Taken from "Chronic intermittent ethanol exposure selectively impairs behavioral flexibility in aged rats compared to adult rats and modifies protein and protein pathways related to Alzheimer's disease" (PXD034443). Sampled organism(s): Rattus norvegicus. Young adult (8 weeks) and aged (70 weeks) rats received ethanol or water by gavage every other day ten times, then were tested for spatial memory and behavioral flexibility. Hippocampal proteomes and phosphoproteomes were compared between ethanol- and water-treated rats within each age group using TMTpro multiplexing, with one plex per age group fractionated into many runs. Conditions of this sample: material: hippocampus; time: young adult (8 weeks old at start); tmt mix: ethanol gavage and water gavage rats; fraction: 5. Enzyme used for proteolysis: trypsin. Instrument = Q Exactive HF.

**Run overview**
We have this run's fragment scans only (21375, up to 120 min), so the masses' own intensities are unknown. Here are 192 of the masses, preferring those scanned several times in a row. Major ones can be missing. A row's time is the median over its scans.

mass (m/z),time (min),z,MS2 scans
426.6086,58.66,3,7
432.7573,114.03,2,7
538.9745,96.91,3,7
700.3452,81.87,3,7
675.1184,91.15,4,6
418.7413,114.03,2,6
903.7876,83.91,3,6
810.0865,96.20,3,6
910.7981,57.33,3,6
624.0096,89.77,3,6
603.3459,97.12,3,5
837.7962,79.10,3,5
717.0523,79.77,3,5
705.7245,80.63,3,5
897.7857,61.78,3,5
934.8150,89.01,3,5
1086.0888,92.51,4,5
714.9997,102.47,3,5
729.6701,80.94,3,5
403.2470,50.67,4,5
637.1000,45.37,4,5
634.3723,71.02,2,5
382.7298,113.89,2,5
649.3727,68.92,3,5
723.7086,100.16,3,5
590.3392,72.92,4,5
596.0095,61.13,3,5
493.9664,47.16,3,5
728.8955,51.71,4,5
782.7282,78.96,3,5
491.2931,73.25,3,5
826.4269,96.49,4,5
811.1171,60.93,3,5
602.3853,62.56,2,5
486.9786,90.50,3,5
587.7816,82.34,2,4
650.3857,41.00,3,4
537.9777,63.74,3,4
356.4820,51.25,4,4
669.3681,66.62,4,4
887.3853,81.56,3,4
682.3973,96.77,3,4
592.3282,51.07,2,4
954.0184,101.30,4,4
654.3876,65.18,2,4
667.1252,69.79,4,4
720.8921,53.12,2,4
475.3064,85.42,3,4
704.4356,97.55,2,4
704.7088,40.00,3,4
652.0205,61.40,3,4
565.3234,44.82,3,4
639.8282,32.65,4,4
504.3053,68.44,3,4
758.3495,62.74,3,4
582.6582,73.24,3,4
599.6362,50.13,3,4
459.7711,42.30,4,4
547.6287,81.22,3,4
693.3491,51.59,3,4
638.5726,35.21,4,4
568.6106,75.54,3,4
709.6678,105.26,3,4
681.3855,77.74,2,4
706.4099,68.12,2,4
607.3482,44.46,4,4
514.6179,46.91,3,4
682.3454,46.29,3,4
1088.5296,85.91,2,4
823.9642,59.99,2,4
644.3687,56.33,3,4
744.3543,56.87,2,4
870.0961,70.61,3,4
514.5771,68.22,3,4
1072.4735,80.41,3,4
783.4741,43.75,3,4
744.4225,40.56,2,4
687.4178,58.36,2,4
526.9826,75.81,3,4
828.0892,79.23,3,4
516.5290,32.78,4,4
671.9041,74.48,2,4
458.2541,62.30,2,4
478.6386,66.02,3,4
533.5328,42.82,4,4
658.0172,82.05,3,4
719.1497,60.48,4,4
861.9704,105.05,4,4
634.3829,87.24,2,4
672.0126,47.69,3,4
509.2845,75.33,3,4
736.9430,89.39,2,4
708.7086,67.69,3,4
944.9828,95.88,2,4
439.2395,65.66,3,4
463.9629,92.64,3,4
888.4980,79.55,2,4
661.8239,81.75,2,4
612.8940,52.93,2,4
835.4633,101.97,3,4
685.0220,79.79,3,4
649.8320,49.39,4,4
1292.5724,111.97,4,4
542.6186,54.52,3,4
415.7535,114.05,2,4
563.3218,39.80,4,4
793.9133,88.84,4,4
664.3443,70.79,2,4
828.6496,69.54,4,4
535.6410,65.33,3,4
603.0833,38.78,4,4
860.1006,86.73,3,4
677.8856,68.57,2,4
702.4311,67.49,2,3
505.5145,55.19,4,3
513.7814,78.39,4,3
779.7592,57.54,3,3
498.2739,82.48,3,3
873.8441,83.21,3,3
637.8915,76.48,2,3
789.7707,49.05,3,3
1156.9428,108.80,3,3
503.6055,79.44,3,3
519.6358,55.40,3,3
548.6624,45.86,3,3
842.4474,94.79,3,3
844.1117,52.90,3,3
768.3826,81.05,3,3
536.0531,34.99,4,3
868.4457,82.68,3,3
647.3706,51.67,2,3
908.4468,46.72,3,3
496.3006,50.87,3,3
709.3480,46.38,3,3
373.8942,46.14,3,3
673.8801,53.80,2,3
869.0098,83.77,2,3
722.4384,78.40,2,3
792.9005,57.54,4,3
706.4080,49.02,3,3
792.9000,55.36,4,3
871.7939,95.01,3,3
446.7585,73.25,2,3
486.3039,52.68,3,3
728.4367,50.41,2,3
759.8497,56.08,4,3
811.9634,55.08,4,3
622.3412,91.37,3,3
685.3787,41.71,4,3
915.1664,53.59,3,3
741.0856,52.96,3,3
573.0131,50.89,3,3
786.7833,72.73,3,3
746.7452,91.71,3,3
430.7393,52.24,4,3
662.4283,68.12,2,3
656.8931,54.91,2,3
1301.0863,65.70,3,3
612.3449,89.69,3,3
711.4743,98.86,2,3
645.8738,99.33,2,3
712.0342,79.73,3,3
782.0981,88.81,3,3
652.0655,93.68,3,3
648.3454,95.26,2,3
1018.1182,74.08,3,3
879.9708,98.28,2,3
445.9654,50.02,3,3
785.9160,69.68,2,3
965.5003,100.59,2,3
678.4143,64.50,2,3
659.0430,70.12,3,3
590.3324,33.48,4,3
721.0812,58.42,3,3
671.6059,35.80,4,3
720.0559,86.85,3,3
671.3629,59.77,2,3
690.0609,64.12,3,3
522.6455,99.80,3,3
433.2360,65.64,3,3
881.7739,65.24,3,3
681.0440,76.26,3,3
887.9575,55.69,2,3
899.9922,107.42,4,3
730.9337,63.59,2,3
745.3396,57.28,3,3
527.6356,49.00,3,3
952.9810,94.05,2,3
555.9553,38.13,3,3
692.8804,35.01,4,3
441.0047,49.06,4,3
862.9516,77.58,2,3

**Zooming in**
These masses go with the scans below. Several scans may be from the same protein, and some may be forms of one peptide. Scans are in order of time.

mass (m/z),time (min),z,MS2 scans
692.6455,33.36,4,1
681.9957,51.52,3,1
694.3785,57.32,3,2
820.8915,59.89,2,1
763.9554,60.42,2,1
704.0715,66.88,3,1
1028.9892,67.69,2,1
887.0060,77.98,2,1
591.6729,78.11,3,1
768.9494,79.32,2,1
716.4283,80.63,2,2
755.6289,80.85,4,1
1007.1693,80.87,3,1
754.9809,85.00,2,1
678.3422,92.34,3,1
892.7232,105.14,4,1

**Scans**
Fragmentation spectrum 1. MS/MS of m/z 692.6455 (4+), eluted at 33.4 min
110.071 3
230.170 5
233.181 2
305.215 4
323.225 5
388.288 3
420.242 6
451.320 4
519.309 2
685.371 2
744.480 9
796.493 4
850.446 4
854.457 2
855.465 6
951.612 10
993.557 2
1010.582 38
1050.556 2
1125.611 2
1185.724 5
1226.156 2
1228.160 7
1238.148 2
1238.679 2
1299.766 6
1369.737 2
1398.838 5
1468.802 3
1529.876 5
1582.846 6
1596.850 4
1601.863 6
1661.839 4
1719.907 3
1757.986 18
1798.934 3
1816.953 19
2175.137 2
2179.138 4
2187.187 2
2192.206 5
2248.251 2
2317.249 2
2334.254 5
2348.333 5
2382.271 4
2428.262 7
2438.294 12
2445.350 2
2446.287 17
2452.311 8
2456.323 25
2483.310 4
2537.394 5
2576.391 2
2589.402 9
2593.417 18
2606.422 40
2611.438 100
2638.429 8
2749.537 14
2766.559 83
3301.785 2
Likeliest peptide: [+304.2071]-DVK[+304.2071]PHNVMIDHEHRK[+304.2071] [0.99]
Identified fragments: 110.071 [H immonium]; 305.215 [tag ion]; 420.242 [b(1)]; 451.320 [y(1)]; 519.309 [b(2)]; 685.371 [y(8)²⁺]; 744.480 [y(3)]; 951.612 [b(3)]; 993.557 [y(5)-NH3]; 1010.582 [y(5)]; 1125.611 [y(6)]; 1185.724 [b(5)]; 1299.766 [b(6)]; 1369.737 [y(8)]; 1398.838 [b(7)]; 1468.802 [y(9)]; 1529.876 [b(8)]; 1582.846 [y(10)]; 1719.907 [y(11)]; 1757.986 [b(10)]; 1798.934 [y(12)-H2O]; 1816.953 [y(12)]; 2317.249 [b(14)]; 2348.333 [y(14)]

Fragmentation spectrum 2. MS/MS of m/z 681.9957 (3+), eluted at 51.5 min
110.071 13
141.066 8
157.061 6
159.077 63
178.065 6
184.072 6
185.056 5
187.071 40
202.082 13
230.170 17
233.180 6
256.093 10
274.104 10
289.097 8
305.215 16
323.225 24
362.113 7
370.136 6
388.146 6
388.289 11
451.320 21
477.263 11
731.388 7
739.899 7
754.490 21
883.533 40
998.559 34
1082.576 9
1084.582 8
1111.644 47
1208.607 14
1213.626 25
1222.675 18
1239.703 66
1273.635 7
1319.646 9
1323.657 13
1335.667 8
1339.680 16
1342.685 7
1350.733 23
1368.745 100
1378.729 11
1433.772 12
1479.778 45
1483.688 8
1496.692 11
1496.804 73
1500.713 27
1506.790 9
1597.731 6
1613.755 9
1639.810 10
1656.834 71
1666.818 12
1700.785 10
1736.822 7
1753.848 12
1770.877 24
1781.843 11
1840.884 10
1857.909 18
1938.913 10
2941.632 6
Likeliest peptide: DASNC[+57.0215]QEQLDEFRK[+304.2071] [0.99]
Identified fragments: 159.077 [a(2)]; 184.072 [SN-H2O internal]; 187.071 [b(2)]; 202.082 [SN internal]; 256.093 [b(3)-H2O]; 274.104 [b(3)]; 289.097 [C[+57.0215]Q internal]; 305.215 [tag ion]; 362.113 [SNC[+57.0215] internal]; 370.136 [b(4)-H2O]; 388.146 [b(4)]; 451.320 [y(1)]; 739.899 [y(9)-H2O²⁺]; 754.490 [y(3)]; 883.533 [y(4)]; 998.559 [y(5)]; 1111.644 [y(6)]; 1222.675 [y(7)-NH3]; 1239.703 [y(7)]; 1350.733 [y(8)-H2O]; 1368.745 [y(8)]; 1479.778 [y(9)-NH3]; 1496.804 [y(9)]; 1639.810 [y(10)-NH3]; 1656.834 [y(10)]; 1753.848 [y(11)-NH3]; 1770.877 [y(11)]; 1840.884 [y(12)-NH3]; 1857.909 [y(12)]

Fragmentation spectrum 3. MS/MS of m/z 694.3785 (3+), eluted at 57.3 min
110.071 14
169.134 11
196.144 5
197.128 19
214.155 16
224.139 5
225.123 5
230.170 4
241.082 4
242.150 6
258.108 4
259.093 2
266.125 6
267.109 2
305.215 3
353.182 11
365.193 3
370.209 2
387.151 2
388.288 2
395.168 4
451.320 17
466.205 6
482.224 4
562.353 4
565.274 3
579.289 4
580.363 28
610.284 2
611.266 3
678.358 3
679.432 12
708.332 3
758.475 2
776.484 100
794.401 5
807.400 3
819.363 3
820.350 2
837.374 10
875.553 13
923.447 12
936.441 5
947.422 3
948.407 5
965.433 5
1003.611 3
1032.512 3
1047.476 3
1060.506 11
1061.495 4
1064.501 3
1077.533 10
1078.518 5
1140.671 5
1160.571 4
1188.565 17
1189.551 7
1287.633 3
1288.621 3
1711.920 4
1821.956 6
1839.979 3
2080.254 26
Likeliest peptide: QLQEELAEHQVPVEK[+304.2071] [0.99]
Identified fragments: 110.071 [H immonium]; 169.134 [VP-CO internal]; 197.128 [VP internal]; 214.155 [a(2)]; 224.139 [b(2)-H2O]; 225.123 [b(2)-NH3]; 241.082 [EE-H2O internal]; 242.150 [b(2)]; 258.108 [QE internal]; 259.093 [EE internal]; 266.125 [HQ internal]; 267.109 [EH internal]; 305.215 [tag ion]; 353.182 [b(3)-NH3]; 365.193 [HQV internal]; 370.209 [b(3)]; 387.151 [QEE internal]; 395.168 [EHQ internal]; 451.320 [y(1)]; 466.205 [AEHQ internal]; 482.224 [b(4)-NH3]; 562.353 [y(2)-H2O]; 580.363 [y(2)]; 610.284 [b(5)-H2O]; 611.266 [b(5)-NH3]; 679.432 [y(3)]; 758.475 [y(4)-H2O]; 776.484 [y(4)]; 794.401 [b(7)-H2O]; 807.400 [b(14)-NH3²⁺]; 875.553 [y(5)]; 923.447 [b(8)-H2O]; 1003.611 [y(6)]; 1060.506 [b(9)-H2O]; 1061.495 [b(9)-NH3]; 1078.518 [b(9)]; 1140.671 [y(7)]; 1188.565 [b(10)-H2O]; 1189.551 [b(10)-NH3]; 1287.633 [b(11)-H2O]; 1288.621 [b(11)-NH3]; 1711.920 [y(12)]; 1821.956 [y(13)-H2O]; 1839.979 [y(13)]

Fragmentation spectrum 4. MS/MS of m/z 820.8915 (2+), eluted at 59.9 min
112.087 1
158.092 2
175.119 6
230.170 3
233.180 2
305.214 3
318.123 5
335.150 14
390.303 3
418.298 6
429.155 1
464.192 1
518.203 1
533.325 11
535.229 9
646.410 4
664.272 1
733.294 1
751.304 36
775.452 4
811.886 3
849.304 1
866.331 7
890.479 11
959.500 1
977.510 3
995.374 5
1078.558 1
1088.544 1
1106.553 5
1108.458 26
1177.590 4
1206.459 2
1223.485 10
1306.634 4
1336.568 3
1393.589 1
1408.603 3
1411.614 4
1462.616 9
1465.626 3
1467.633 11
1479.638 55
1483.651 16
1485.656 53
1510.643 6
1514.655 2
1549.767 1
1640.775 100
Likeliest peptide: [+304.2071]-LDIEDSEAEC[+57.0215]R [0.99]
Identified fragments: 112.087 [R-NH3 immonium]; 158.092 [y(1)-NH3]; 175.119 [y(1)]; 305.214 [tag ion]; 318.123 [y(2)-NH3]; 335.150 [y(2)]; 390.303 [a(1)]; 418.298 [b(1)]; 464.192 [y(3)]; 518.203 [y(4)-NH3]; 533.325 [b(2)]; 535.229 [y(4)]; 646.410 [b(3)]; 664.272 [y(5)]; 733.294 [y(6)-H2O]; 751.304 [y(6)]; 775.452 [b(4)]; 811.886 [p-H2O²⁺]; 849.304 [y(7)-NH3]; 866.331 [y(7)]; 890.479 [b(5)]; 959.500 [b(6)-H2O]; 977.510 [b(6)]; 995.374 [y(8)]; 1078.558 [a(7)]; 1088.544 [b(7)-H2O]; 1106.553 [b(7)]; 1108.458 [y(9)]; 1177.590 [b(8)]; 1206.459 [y(10)-NH3]; 1223.485 [y(10)]; 1306.634 [b(9)]; 1640.775 [p]

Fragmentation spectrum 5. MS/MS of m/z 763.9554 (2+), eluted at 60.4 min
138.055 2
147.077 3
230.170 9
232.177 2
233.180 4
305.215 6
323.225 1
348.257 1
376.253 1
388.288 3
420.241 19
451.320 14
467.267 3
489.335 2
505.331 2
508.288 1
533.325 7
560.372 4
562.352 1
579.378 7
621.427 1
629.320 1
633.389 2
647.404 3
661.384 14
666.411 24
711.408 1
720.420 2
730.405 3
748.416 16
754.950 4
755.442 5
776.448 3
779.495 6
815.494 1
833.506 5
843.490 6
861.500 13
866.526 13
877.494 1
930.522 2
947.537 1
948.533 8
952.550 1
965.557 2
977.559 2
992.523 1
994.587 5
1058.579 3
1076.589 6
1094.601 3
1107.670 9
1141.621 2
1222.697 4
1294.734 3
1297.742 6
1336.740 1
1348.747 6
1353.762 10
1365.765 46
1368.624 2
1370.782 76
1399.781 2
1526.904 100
Likeliest peptide: [+304.2071]-DLQSISQK[+304.2071] [0.99]
Identified fragments: 305.215 [tag ion]; 420.241 [b(1)]; 451.320 [y(1)]; 505.331 [a(2)]; 533.325 [b(2)]; 562.352 [y(2)-NH3]; 579.378 [y(2)]; 633.389 [a(3)]; 661.384 [b(3)]; 666.411 [y(3)]; 720.420 [a(4)]; 730.405 [b(4)-H2O]; 748.416 [b(4)]; 754.950 [p-H2O²⁺]; 755.442 [p-NH3²⁺]; 779.495 [y(4)]; 833.506 [a(5)]; 843.490 [b(5)-H2O]; 861.500 [b(5)]; 866.526 [y(5)]; 930.522 [b(6)-H2O]; 948.533 [b(6)]; 977.559 [y(6)-NH3]; 994.587 [y(6)]; 1058.579 [b(7)-H2O]; 1076.589 [b(7)]; 1107.670 [y(7)]; 1526.904 [p]

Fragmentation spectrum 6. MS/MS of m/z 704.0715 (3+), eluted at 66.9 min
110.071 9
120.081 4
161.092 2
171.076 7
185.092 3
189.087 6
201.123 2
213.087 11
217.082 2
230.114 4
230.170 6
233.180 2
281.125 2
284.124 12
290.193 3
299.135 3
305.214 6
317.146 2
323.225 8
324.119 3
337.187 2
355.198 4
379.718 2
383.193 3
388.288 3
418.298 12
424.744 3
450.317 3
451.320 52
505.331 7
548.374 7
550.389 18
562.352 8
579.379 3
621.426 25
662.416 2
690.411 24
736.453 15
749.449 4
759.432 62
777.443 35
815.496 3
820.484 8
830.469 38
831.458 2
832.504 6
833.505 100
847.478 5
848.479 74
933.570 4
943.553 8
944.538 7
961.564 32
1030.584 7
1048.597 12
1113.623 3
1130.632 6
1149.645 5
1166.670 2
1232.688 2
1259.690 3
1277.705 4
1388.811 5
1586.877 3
Likeliest peptide: [+304.2071]-LSGQSAISTQPDAVK[+304.2071] [0.99]
Identified fragments: 161.092 [ST-CO internal]; 171.076 [ST-H2O internal]; 185.092 [PD-CO internal]; 189.087 [ST internal]; 201.123 [IS internal]; 213.087 [PD internal]; 230.114 [TQ internal]; 284.124 [PDA internal]; 299.135 [STQ-H2O internal]; 305.214 [tag ion]; 317.146 [STQ internal]; 383.193 [PDAV internal]; 418.298 [b(1)]; 451.320 [y(1)]; 505.331 [b(2)]; 550.389 [y(2)]; 562.352 [b(3)]; 621.426 [y(3)]; 662.416 [a(4)]; 690.411 [b(4)]; 736.453 [y(4)]; 749.449 [a(5)]; 759.432 [b(5)-H2O]; 777.443 [b(5)]; 815.496 [y(5)-H2O]; 820.484 [a(6)]; 830.469 [b(6)-H2O]; 831.458 [b(6)-NH3]; 833.505 [y(5)]; 848.479 [b(6)]; 933.570 [a(7)]; 943.553 [b(7)-H2O]; 944.538 [b(7)-NH3]; 961.564 [b(7)]; 1030.584 [b(8)-H2O]; 1048.597 [b(8)]; 1149.645 [b(9)]; 1259.690 [b(10)-H2O]; 1277.705 [b(10)]

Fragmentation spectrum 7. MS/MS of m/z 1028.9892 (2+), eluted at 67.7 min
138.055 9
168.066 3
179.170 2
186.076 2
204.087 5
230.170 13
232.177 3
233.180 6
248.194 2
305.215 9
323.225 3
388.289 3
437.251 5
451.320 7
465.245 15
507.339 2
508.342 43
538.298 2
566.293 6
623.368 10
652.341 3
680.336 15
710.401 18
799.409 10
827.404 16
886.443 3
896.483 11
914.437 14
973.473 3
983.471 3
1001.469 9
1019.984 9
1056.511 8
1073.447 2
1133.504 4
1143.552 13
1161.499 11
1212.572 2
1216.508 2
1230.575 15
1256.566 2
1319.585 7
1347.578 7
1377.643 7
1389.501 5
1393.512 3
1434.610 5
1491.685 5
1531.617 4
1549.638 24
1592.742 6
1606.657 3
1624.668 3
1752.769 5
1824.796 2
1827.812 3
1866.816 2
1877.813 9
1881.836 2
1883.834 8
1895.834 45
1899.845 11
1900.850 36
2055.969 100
Likeliest peptide: [+304.2071]-C[+57.0215]TNFSSC[+57.0215]WSDGK[+304.2071] [0.99]
Identified fragments: 305.215 [tag ion]; 437.251 [a(1)]; 451.320 [y(1)]; 465.245 [b(1)]; 508.342 [y(2)]; 538.298 [a(2)]; 566.293 [b(2)]; 623.368 [y(3)]; 652.341 [a(3)]; 680.336 [b(3)]; 710.401 [y(4)]; 799.409 [a(4)]; 827.404 [b(4)]; 886.443 [a(5)]; 896.483 [y(5)]; 914.437 [b(5)]; 973.473 [a(6)]; 1001.469 [b(6)]; 1019.984 [p-H2O²⁺]; 1056.511 [y(6)]; 1133.504 [a(7)]; 1143.552 [y(7)]; 1161.499 [b(7)]; 1212.572 [y(8)-H2O]; 1230.575 [y(8)]; 1319.585 [a(8)]; 1347.578 [b(8)]; 1377.643 [y(9)]; 1434.610 [b(9)]; 1491.685 [y(10)]; 1531.617 [b(10)-H2O]; 1549.638 [b(10)]; 1592.742 [y(11)]; 1606.657 [b(11)]

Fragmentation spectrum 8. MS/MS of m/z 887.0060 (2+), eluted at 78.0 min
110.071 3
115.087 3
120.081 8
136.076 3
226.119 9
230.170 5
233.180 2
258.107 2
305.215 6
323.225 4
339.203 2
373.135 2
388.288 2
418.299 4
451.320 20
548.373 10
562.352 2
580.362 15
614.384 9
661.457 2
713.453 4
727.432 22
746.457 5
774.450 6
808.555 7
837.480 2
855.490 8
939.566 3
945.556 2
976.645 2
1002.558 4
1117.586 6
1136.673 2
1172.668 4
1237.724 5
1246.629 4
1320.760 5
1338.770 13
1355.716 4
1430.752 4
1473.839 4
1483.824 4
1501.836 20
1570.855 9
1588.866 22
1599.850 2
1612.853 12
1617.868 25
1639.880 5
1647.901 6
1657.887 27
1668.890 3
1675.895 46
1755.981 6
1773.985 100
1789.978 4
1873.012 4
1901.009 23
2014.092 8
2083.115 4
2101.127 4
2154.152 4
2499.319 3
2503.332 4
Likeliest peptide: [+304.2071]-IGFEISENQK[+304.2071] [0.55] / [+304.2071]-LSLSTNC[+57.0215]IEK[+304.2071] [0.10] / none of these [0.35]
Identified fragments (best match): 120.081 [F immonium]; 305.215 [tag ion]; 418.299 [b(1)]; 451.320 [y(1)]; 562.352 [y(2)-NH3]; 1355.716 [y(9)]

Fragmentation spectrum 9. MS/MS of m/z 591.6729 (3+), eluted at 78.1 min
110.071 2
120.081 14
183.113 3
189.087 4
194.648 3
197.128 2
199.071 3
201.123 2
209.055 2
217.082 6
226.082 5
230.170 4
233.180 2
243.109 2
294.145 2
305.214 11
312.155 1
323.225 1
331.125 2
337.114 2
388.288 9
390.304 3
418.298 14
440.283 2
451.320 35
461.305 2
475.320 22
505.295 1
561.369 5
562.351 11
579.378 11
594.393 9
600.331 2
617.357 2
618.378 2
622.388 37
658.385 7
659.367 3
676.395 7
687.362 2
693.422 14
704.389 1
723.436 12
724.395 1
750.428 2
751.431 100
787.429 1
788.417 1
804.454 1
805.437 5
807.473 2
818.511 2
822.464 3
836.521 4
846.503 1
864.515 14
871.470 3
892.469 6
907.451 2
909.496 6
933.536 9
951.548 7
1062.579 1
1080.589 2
Likeliest peptide: [+304.2071]-IGFEISENQK[+304.2071] [0.99]
Identified fragments: 120.081 [F immonium]; 183.113 [IS-H2O internal]; 189.087 [SE-CO internal]; 199.071 [SE-H2O internal]; 201.123 [IS internal]; 217.082 [SE internal]; 243.109 [NQ internal]; 305.214 [tag ion]; 331.125 [SEN internal]; 390.304 [a(1)]; 418.298 [b(1)]; 451.320 [y(1)]; 475.320 [b(2)]; 561.369 [y(2)-H2O]; 562.351 [y(2)-NH3]; 579.378 [y(2)]; 594.393 [a(3)]; 622.388 [b(3)]; 676.395 [y(3)-NH3]; 693.422 [y(3)]; 723.436 [a(4)]; 751.431 [b(4)]; 804.454 [y(4)-H2O]; 805.437 [y(4)-NH3]; 822.464 [y(4)]; 836.521 [a(5)]; 846.503 [b(5)-H2O]; 864.515 [b(5)]; 892.469 [y(5)-NH3]; 909.496 [y(5)]; 933.536 [b(6)-H2O]; 951.548 [b(6)]; 1062.579 [b(7)-H2O]; 1080.589 [b(7)]

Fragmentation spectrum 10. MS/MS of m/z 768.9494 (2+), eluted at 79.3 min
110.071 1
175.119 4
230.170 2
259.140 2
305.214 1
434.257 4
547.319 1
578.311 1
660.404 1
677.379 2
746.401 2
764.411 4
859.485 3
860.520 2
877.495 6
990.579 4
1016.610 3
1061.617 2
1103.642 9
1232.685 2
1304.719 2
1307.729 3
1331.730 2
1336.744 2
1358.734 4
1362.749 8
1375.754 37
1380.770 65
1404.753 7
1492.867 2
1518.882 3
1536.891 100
Likeliest peptide: [+304.2071]-ESGVSLIATVTR [0.99]
Identified fragments: 175.119 [y(1)]; 259.140 [y(2)-NH3]; 305.214 [tag ion]; 434.257 [b(1)]; 547.319 [y(5)]; 578.311 [b(3)]; 660.404 [y(6)]; 677.379 [b(4)]; 746.401 [b(5)-H2O]; 764.411 [b(5)]; 859.485 [b(6)-H2O]; 860.520 [y(8)]; 877.495 [b(6)]; 990.579 [b(7)]; 1016.610 [y(10)]; 1061.617 [b(8)]; 1103.642 [y(11)]; 1536.891 [p]

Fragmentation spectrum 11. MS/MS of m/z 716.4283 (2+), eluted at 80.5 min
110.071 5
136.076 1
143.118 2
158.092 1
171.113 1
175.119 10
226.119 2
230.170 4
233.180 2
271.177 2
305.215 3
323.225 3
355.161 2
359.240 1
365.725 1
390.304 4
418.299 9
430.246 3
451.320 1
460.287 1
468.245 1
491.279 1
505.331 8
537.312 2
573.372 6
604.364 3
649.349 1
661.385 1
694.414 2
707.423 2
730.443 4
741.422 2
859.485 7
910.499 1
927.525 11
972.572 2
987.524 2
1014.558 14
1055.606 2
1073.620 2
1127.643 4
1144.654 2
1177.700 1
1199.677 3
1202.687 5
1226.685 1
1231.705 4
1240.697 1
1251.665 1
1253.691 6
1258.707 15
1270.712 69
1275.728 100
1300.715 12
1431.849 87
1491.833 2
Likeliest peptide: [+304.2071]-LSPQELTALR [0.99]
Identified fragments: 158.092 [y(1)-NH3]; 175.119 [y(1)]; 271.177 [y(2)-NH3]; 305.215 [tag ion]; 355.161 [PQE internal]; 359.240 [y(3)]; 390.304 [a(1)]; 418.299 [b(1)]; 460.287 [y(4)]; 468.245 [PQEL internal]; 505.331 [b(2)]; 573.372 [y(5)]; 707.423 [p-H2O²⁺]; 730.443 [b(4)]; 859.485 [b(5)]; 910.499 [y(8)-NH3]; 927.525 [y(8)]; 972.572 [b(6)]; 1014.558 [y(9)]; 1055.606 [b(7)-H2O]; 1073.620 [b(7)]; 1144.654 [b(8)]; 1431.849 [p]

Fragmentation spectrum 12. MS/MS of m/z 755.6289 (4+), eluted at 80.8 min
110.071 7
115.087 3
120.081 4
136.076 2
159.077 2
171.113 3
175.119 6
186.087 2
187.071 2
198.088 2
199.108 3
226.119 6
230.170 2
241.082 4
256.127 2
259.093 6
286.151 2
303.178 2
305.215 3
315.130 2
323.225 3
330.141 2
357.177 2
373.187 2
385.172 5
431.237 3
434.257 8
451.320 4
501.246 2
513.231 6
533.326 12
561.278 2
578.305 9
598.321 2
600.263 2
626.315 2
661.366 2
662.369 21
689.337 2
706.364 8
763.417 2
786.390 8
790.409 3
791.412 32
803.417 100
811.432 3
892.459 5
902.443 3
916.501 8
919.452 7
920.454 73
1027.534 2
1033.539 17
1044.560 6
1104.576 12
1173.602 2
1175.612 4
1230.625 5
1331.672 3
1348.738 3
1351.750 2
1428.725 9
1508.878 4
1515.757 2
Likeliest peptide: [+304.2071]-EVEEELAASGGQSPTGEQIPQFQQR [0.99]
Identified fragments: 120.081 [F immonium]; 159.077 [AS internal]; 171.113 [PT-CO internal]; 175.119 [y(1)]; 186.087 [GQ internal]; 187.071 [GE internal]; 199.108 [PT internal]; 226.119 [PQ internal]; 241.082 [EE-H2O internal]; 259.093 [EE internal]; 286.151 [y(2)-NH3]; 303.178 [y(2)]; 305.215 [tag ion]; 315.130 [GEQ internal]; 330.141 [SGGQ internal]; 373.187 [PQF internal]; 385.172 [PTGE internal]; 431.237 [y(3)]; 434.257 [b(1)]; 501.246 [PQFQ internal]; 513.231 [PTGEQ internal]; 533.326 [b(2)]; 561.278 [y(4)-NH3]; 578.305 [y(4)]; 626.315 [PTGEQI internal]; 662.369 [b(3)]; 689.337 [y(5)-NH3]; 706.364 [y(5)]; 763.417 [a(4)]; 786.390 [y(6)-NH3]; 791.412 [b(4)]; 803.417 [y(6)]; 892.459 [a(5)]; 902.443 [b(5)-H2O]; 916.501 [y(7)]; 920.454 [b(5)]; 1027.534 [y(8)-NH3]; 1033.539 [b(6)]; 1044.560 [y(8)]; 1104.576 [b(7)]; 1173.602 [y(9)]; 1175.612 [b(8)]; 1230.625 [y(10)]; 1331.672 [y(11)]; 1428.725 [y(12)]; 1515.757 [y(13)]

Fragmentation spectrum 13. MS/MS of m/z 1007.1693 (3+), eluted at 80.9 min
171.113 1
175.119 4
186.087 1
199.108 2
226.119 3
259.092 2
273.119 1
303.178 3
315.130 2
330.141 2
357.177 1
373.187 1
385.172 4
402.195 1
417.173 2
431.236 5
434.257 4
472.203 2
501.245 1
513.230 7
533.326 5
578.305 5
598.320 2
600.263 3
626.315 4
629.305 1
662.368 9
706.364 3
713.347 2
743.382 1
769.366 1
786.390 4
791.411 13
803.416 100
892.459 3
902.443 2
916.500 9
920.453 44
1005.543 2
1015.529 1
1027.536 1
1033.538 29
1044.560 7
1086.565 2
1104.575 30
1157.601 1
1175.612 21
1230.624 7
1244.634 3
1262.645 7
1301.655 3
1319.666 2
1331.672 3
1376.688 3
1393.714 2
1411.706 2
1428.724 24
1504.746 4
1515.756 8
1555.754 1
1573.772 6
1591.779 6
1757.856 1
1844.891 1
The same neutral mass as scan 12, at another charge and at about the same time. Recurring here: that scan's y(5), y(6), y(7), y(8), y(10), y(11), y(12) and y(13).
Likeliest peptide: [+304.2071]-EVEEELAASGGQSPTGEQIPQFQQR [0.99]
Identified fragments: 171.113 [PT-CO internal]; 175.119 [y(1)]; 186.087 [GQ internal]; 199.108 [PT internal]; 226.119 [PQ internal]; 259.092 [EE internal]; 273.119 [GQS internal]; 303.178 [y(2)]; 315.130 [GEQ internal]; 330.141 [SGGQ internal]; 373.187 [PQF internal]; 385.172 [PTGE internal]; 431.236 [y(3)]; 434.257 [b(1)]; 501.245 [PQFQ internal]; 513.230 [PTGEQ internal]; 533.326 [b(2)]; 578.305 [y(4)]; 626.315 [PTGEQI internal]; 629.305 [PQFQQ internal]; 662.368 [b(3)]; 706.364 [y(5)]; 786.390 [y(6)-NH3]; 791.411 [b(4)]; 803.416 [y(6)]; 892.459 [a(5)]; 902.443 [b(5)-H2O]; 916.500 [y(7)]; 920.453 [b(5)]; 1005.543 [a(6)]; 1015.529 [b(6)-H2O]; 1027.536 [y(8)-NH3]; 1033.538 [b(6)]; 1044.560 [y(8)]; 1086.565 [b(7)-H2O]; 1104.575 [b(7)]; 1157.601 [b(8)-H2O]; 1175.612 [b(8)]; 1230.624 [y(10)]; 1244.634 [b(9)-H2O]; 1262.645 [b(9)]; 1301.655 [b(10)-H2O]; 1319.666 [b(10)]; 1331.672 [y(11)]; 1376.688 [b(11)]; 1411.706 [y(12)-NH3]; 1428.724 [y(12)]; 1504.746 [b(12)]; 1515.756 [y(13)]; 1573.772 [b(13)-H2O]; 1591.779 [b(13)]; 1757.856 [y(16)]; 1844.891 [y(17)]

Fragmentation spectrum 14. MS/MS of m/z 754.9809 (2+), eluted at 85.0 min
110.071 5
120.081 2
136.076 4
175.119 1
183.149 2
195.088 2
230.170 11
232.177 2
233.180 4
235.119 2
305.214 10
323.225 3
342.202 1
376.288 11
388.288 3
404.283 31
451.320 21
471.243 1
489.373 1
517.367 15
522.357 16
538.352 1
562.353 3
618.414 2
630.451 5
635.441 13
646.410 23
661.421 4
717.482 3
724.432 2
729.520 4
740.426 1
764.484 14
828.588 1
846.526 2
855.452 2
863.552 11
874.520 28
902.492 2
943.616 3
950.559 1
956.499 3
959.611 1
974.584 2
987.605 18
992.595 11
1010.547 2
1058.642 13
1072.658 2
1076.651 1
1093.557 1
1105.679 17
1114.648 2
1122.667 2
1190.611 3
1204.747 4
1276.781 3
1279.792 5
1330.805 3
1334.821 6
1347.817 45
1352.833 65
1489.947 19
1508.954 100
Likeliest peptide: [+304.2071]-VIEVELAK[+304.2071] [0.99]
Identified fragments: 305.214 [tag ion]; 342.202 [IEV internal]; 376.288 [a(1)]; 404.283 [b(1)]; 451.320 [y(1)]; 471.243 [IEVE internal]; 489.373 [a(2)]; 517.367 [b(2)]; 522.357 [y(2)]; 618.414 [a(3)]; 635.441 [y(3)]; 646.410 [b(3)]; 764.484 [y(4)]; 846.526 [y(5)-NH3]; 863.552 [y(5)]; 874.520 [b(5)]; 959.611 [a(6)]; 974.584 [y(6)-H2O]; 987.605 [b(6)]; 992.595 [y(6)]; 1058.642 [b(7)]; 1105.679 [y(7)]; 1508.954 [p]

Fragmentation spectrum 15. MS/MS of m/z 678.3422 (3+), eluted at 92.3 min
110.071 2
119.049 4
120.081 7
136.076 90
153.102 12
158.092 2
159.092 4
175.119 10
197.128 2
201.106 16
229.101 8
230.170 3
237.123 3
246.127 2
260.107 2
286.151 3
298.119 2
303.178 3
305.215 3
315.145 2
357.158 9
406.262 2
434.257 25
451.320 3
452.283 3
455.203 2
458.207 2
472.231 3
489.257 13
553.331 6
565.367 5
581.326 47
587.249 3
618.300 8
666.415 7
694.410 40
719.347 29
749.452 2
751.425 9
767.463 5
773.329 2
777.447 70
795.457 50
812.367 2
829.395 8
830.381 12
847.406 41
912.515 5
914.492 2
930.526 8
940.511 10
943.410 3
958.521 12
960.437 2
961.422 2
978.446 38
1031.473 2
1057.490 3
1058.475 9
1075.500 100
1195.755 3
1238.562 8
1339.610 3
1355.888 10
Likeliest peptide: [+304.2071]-EFLTYPMQTEWQR [0.99]
Identified fragments: 120.081 [F immonium]; 136.076 [Y immonium]; 158.092 [y(1)-NH3]; 159.092 [W immonium]; 175.119 [y(1)]; 201.106 [PM-CO internal]; 229.101 [PM internal]; 260.107 [MQ internal]; 286.151 [y(2)-NH3]; 303.178 [y(2)]; 305.215 [tag ion]; 315.145 [WQ internal]; 357.158 [PMQ internal]; 406.262 [a(1)]; 434.257 [b(1)]; 458.207 [PMQT internal]; 472.231 [y(3)-NH3]; 489.257 [y(3)]; 553.331 [a(2)]; 581.326 [b(2)]; 587.249 [PMQTE internal]; 618.300 [y(4)]; 666.415 [a(3)]; 694.410 [b(3)]; 719.347 [y(5)]; 767.463 [a(4)]; 773.329 [PMQTEW internal]; 777.447 [b(4)-H2O]; 795.457 [b(4)]; 829.395 [y(6)-H2O]; 830.381 [y(6)-NH3]; 847.406 [y(6)]; 930.526 [a(5)]; 940.511 [b(5)-H2O]; 958.521 [b(5)]; 960.437 [y(7)-H2O]; 961.422 [y(7)-NH3]; 978.446 [y(7)]; 1057.490 [y(8)-H2O]; 1058.475 [y(8)-NH3]; 1075.500 [y(8)]; 1238.562 [y(9)]; 1339.610 [y(10)]

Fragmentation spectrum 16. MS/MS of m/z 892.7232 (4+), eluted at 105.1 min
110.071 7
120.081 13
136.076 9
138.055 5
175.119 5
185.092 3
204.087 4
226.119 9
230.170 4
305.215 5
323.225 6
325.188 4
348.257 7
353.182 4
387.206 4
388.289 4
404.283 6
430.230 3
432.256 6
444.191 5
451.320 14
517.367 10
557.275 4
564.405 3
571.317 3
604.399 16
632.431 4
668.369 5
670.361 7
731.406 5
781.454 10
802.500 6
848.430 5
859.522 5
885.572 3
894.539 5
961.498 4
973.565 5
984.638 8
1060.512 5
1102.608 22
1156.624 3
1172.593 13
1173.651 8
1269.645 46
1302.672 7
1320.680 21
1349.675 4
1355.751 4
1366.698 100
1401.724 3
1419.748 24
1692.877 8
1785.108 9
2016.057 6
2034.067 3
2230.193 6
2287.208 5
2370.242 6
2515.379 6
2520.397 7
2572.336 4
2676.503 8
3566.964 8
Likeliest peptide: [+304.2071]-VISPTGNEAM[+15.9949]VPSVC[+57.0215]LLIPPPNTEAIDVASR [0.99]
Identified fragments: 175.119 [y(1)]; 185.092 [SP internal]; 305.215 [tag ion]; 387.206 [C[+57.0215]LL internal]; 404.283 [b(1)]; 432.256 [y(4)]; 444.191 [PSVC[+57.0215] internal]; 517.367 [b(2)]; 557.275 [PSVC[+57.0215]L internal]; 604.399 [b(3)]; 670.361 [PSVC[+57.0215]LL internal]; 731.406 [y(7)]; 802.500 [b(5)]; 859.522 [b(6)]; 961.498 [y(9)]; 973.565 [b(7)]; 1102.608 [b(8)]; 1156.624 [b(9)-NH3]; 1172.593 [y(11)]; 1173.651 [b(9)]; 1269.645 [y(12)]; 1302.672 [b(10)-H2O]; 1320.680 [b(10)]; 1349.675 [y(13)-NH3]; 1355.751 [b(11)-CH4SO]; 1366.698 [y(13)]; 1419.748 [b(11)]; 2034.067 [y(19)-H2O]; 2230.193 [y(21)-H2O]

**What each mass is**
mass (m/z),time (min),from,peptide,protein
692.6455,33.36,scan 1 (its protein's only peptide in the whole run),[+304.2071]-DVK[+304.2071]PHNVMIDHEHRK[+304.2071],Csnk2a1 (rests on one peptide)
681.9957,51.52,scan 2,DASNC[+57.0215]QEQLDEFRK[+304.2071],Macf1
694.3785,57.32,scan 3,QLQEELAEHQVPVEK[+304.2071],Macf1
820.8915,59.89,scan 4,[+304.2071]-LDIEDSEAEC[+57.0215]R,Macf1
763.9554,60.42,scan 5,[+304.2071]-DLQSISQK[+304.2071],Macf1
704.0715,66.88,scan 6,[+304.2071]-LSGQSAISTQPDAVK[+304.2071],Macf1
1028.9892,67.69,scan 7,[+304.2071]-C[+57.0215]TNFSSC[+57.0215]WSDGK[+304.2071],Macf1
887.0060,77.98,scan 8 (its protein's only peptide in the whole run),[+304.2071]-IGFEISENQK[+304.2071] (uncertain),"Arhgef9, if the peptide is right (rests on one peptide)"
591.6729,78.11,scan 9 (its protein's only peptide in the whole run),[+304.2071]-IGFEISENQK[+304.2071],Arhgef9 (rests on one peptide)
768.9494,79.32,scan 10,[+304.2071]-ESGVSLIATVTR,Dock4
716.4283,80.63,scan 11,[+304.2071]-LSPQELTALR,Macf1
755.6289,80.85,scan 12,[+304.2071]-EVEEELAASGGQSPTGEQIPQFQQR,Macf1
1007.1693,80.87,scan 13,[+304.2071]-EVEEELAASGGQSPTGEQIPQFQQR,Macf1
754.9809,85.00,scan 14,[+304.2071]-VIEVELAK[+304.2071],Macf1
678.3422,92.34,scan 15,[+304.2071]-EFLTYPMQTEWQR,Dock4
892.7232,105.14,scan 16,[+304.2071]-VISPTGNEAM[+15.9949]VPSVC[+57.0215]LLIPPPNTEAIDVASR,Macf1

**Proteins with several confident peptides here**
- Scans 2, 3, 4, 5, 6, 7, 11, 12, 13, 14 and 16: 10 peptides of Microtubule-actin cross-linking factor 1 (Macf1, D3ZHV2). These scans cover residues 216-227, 905-935, 1624-1633, 1979-1993, 2254-2267, 2594-2601, 2644-2658, 3112-3122, 3622-3646 and 4300-4307 of its 5430 residues.
- Scans 10 and 15: 2 peptides of Dedicator of cytokinesis protein 4 (Dock4, A0A8I5ZNR8). These scans cover residues 1155-1166 and 1248-1260 of its 1978 residues.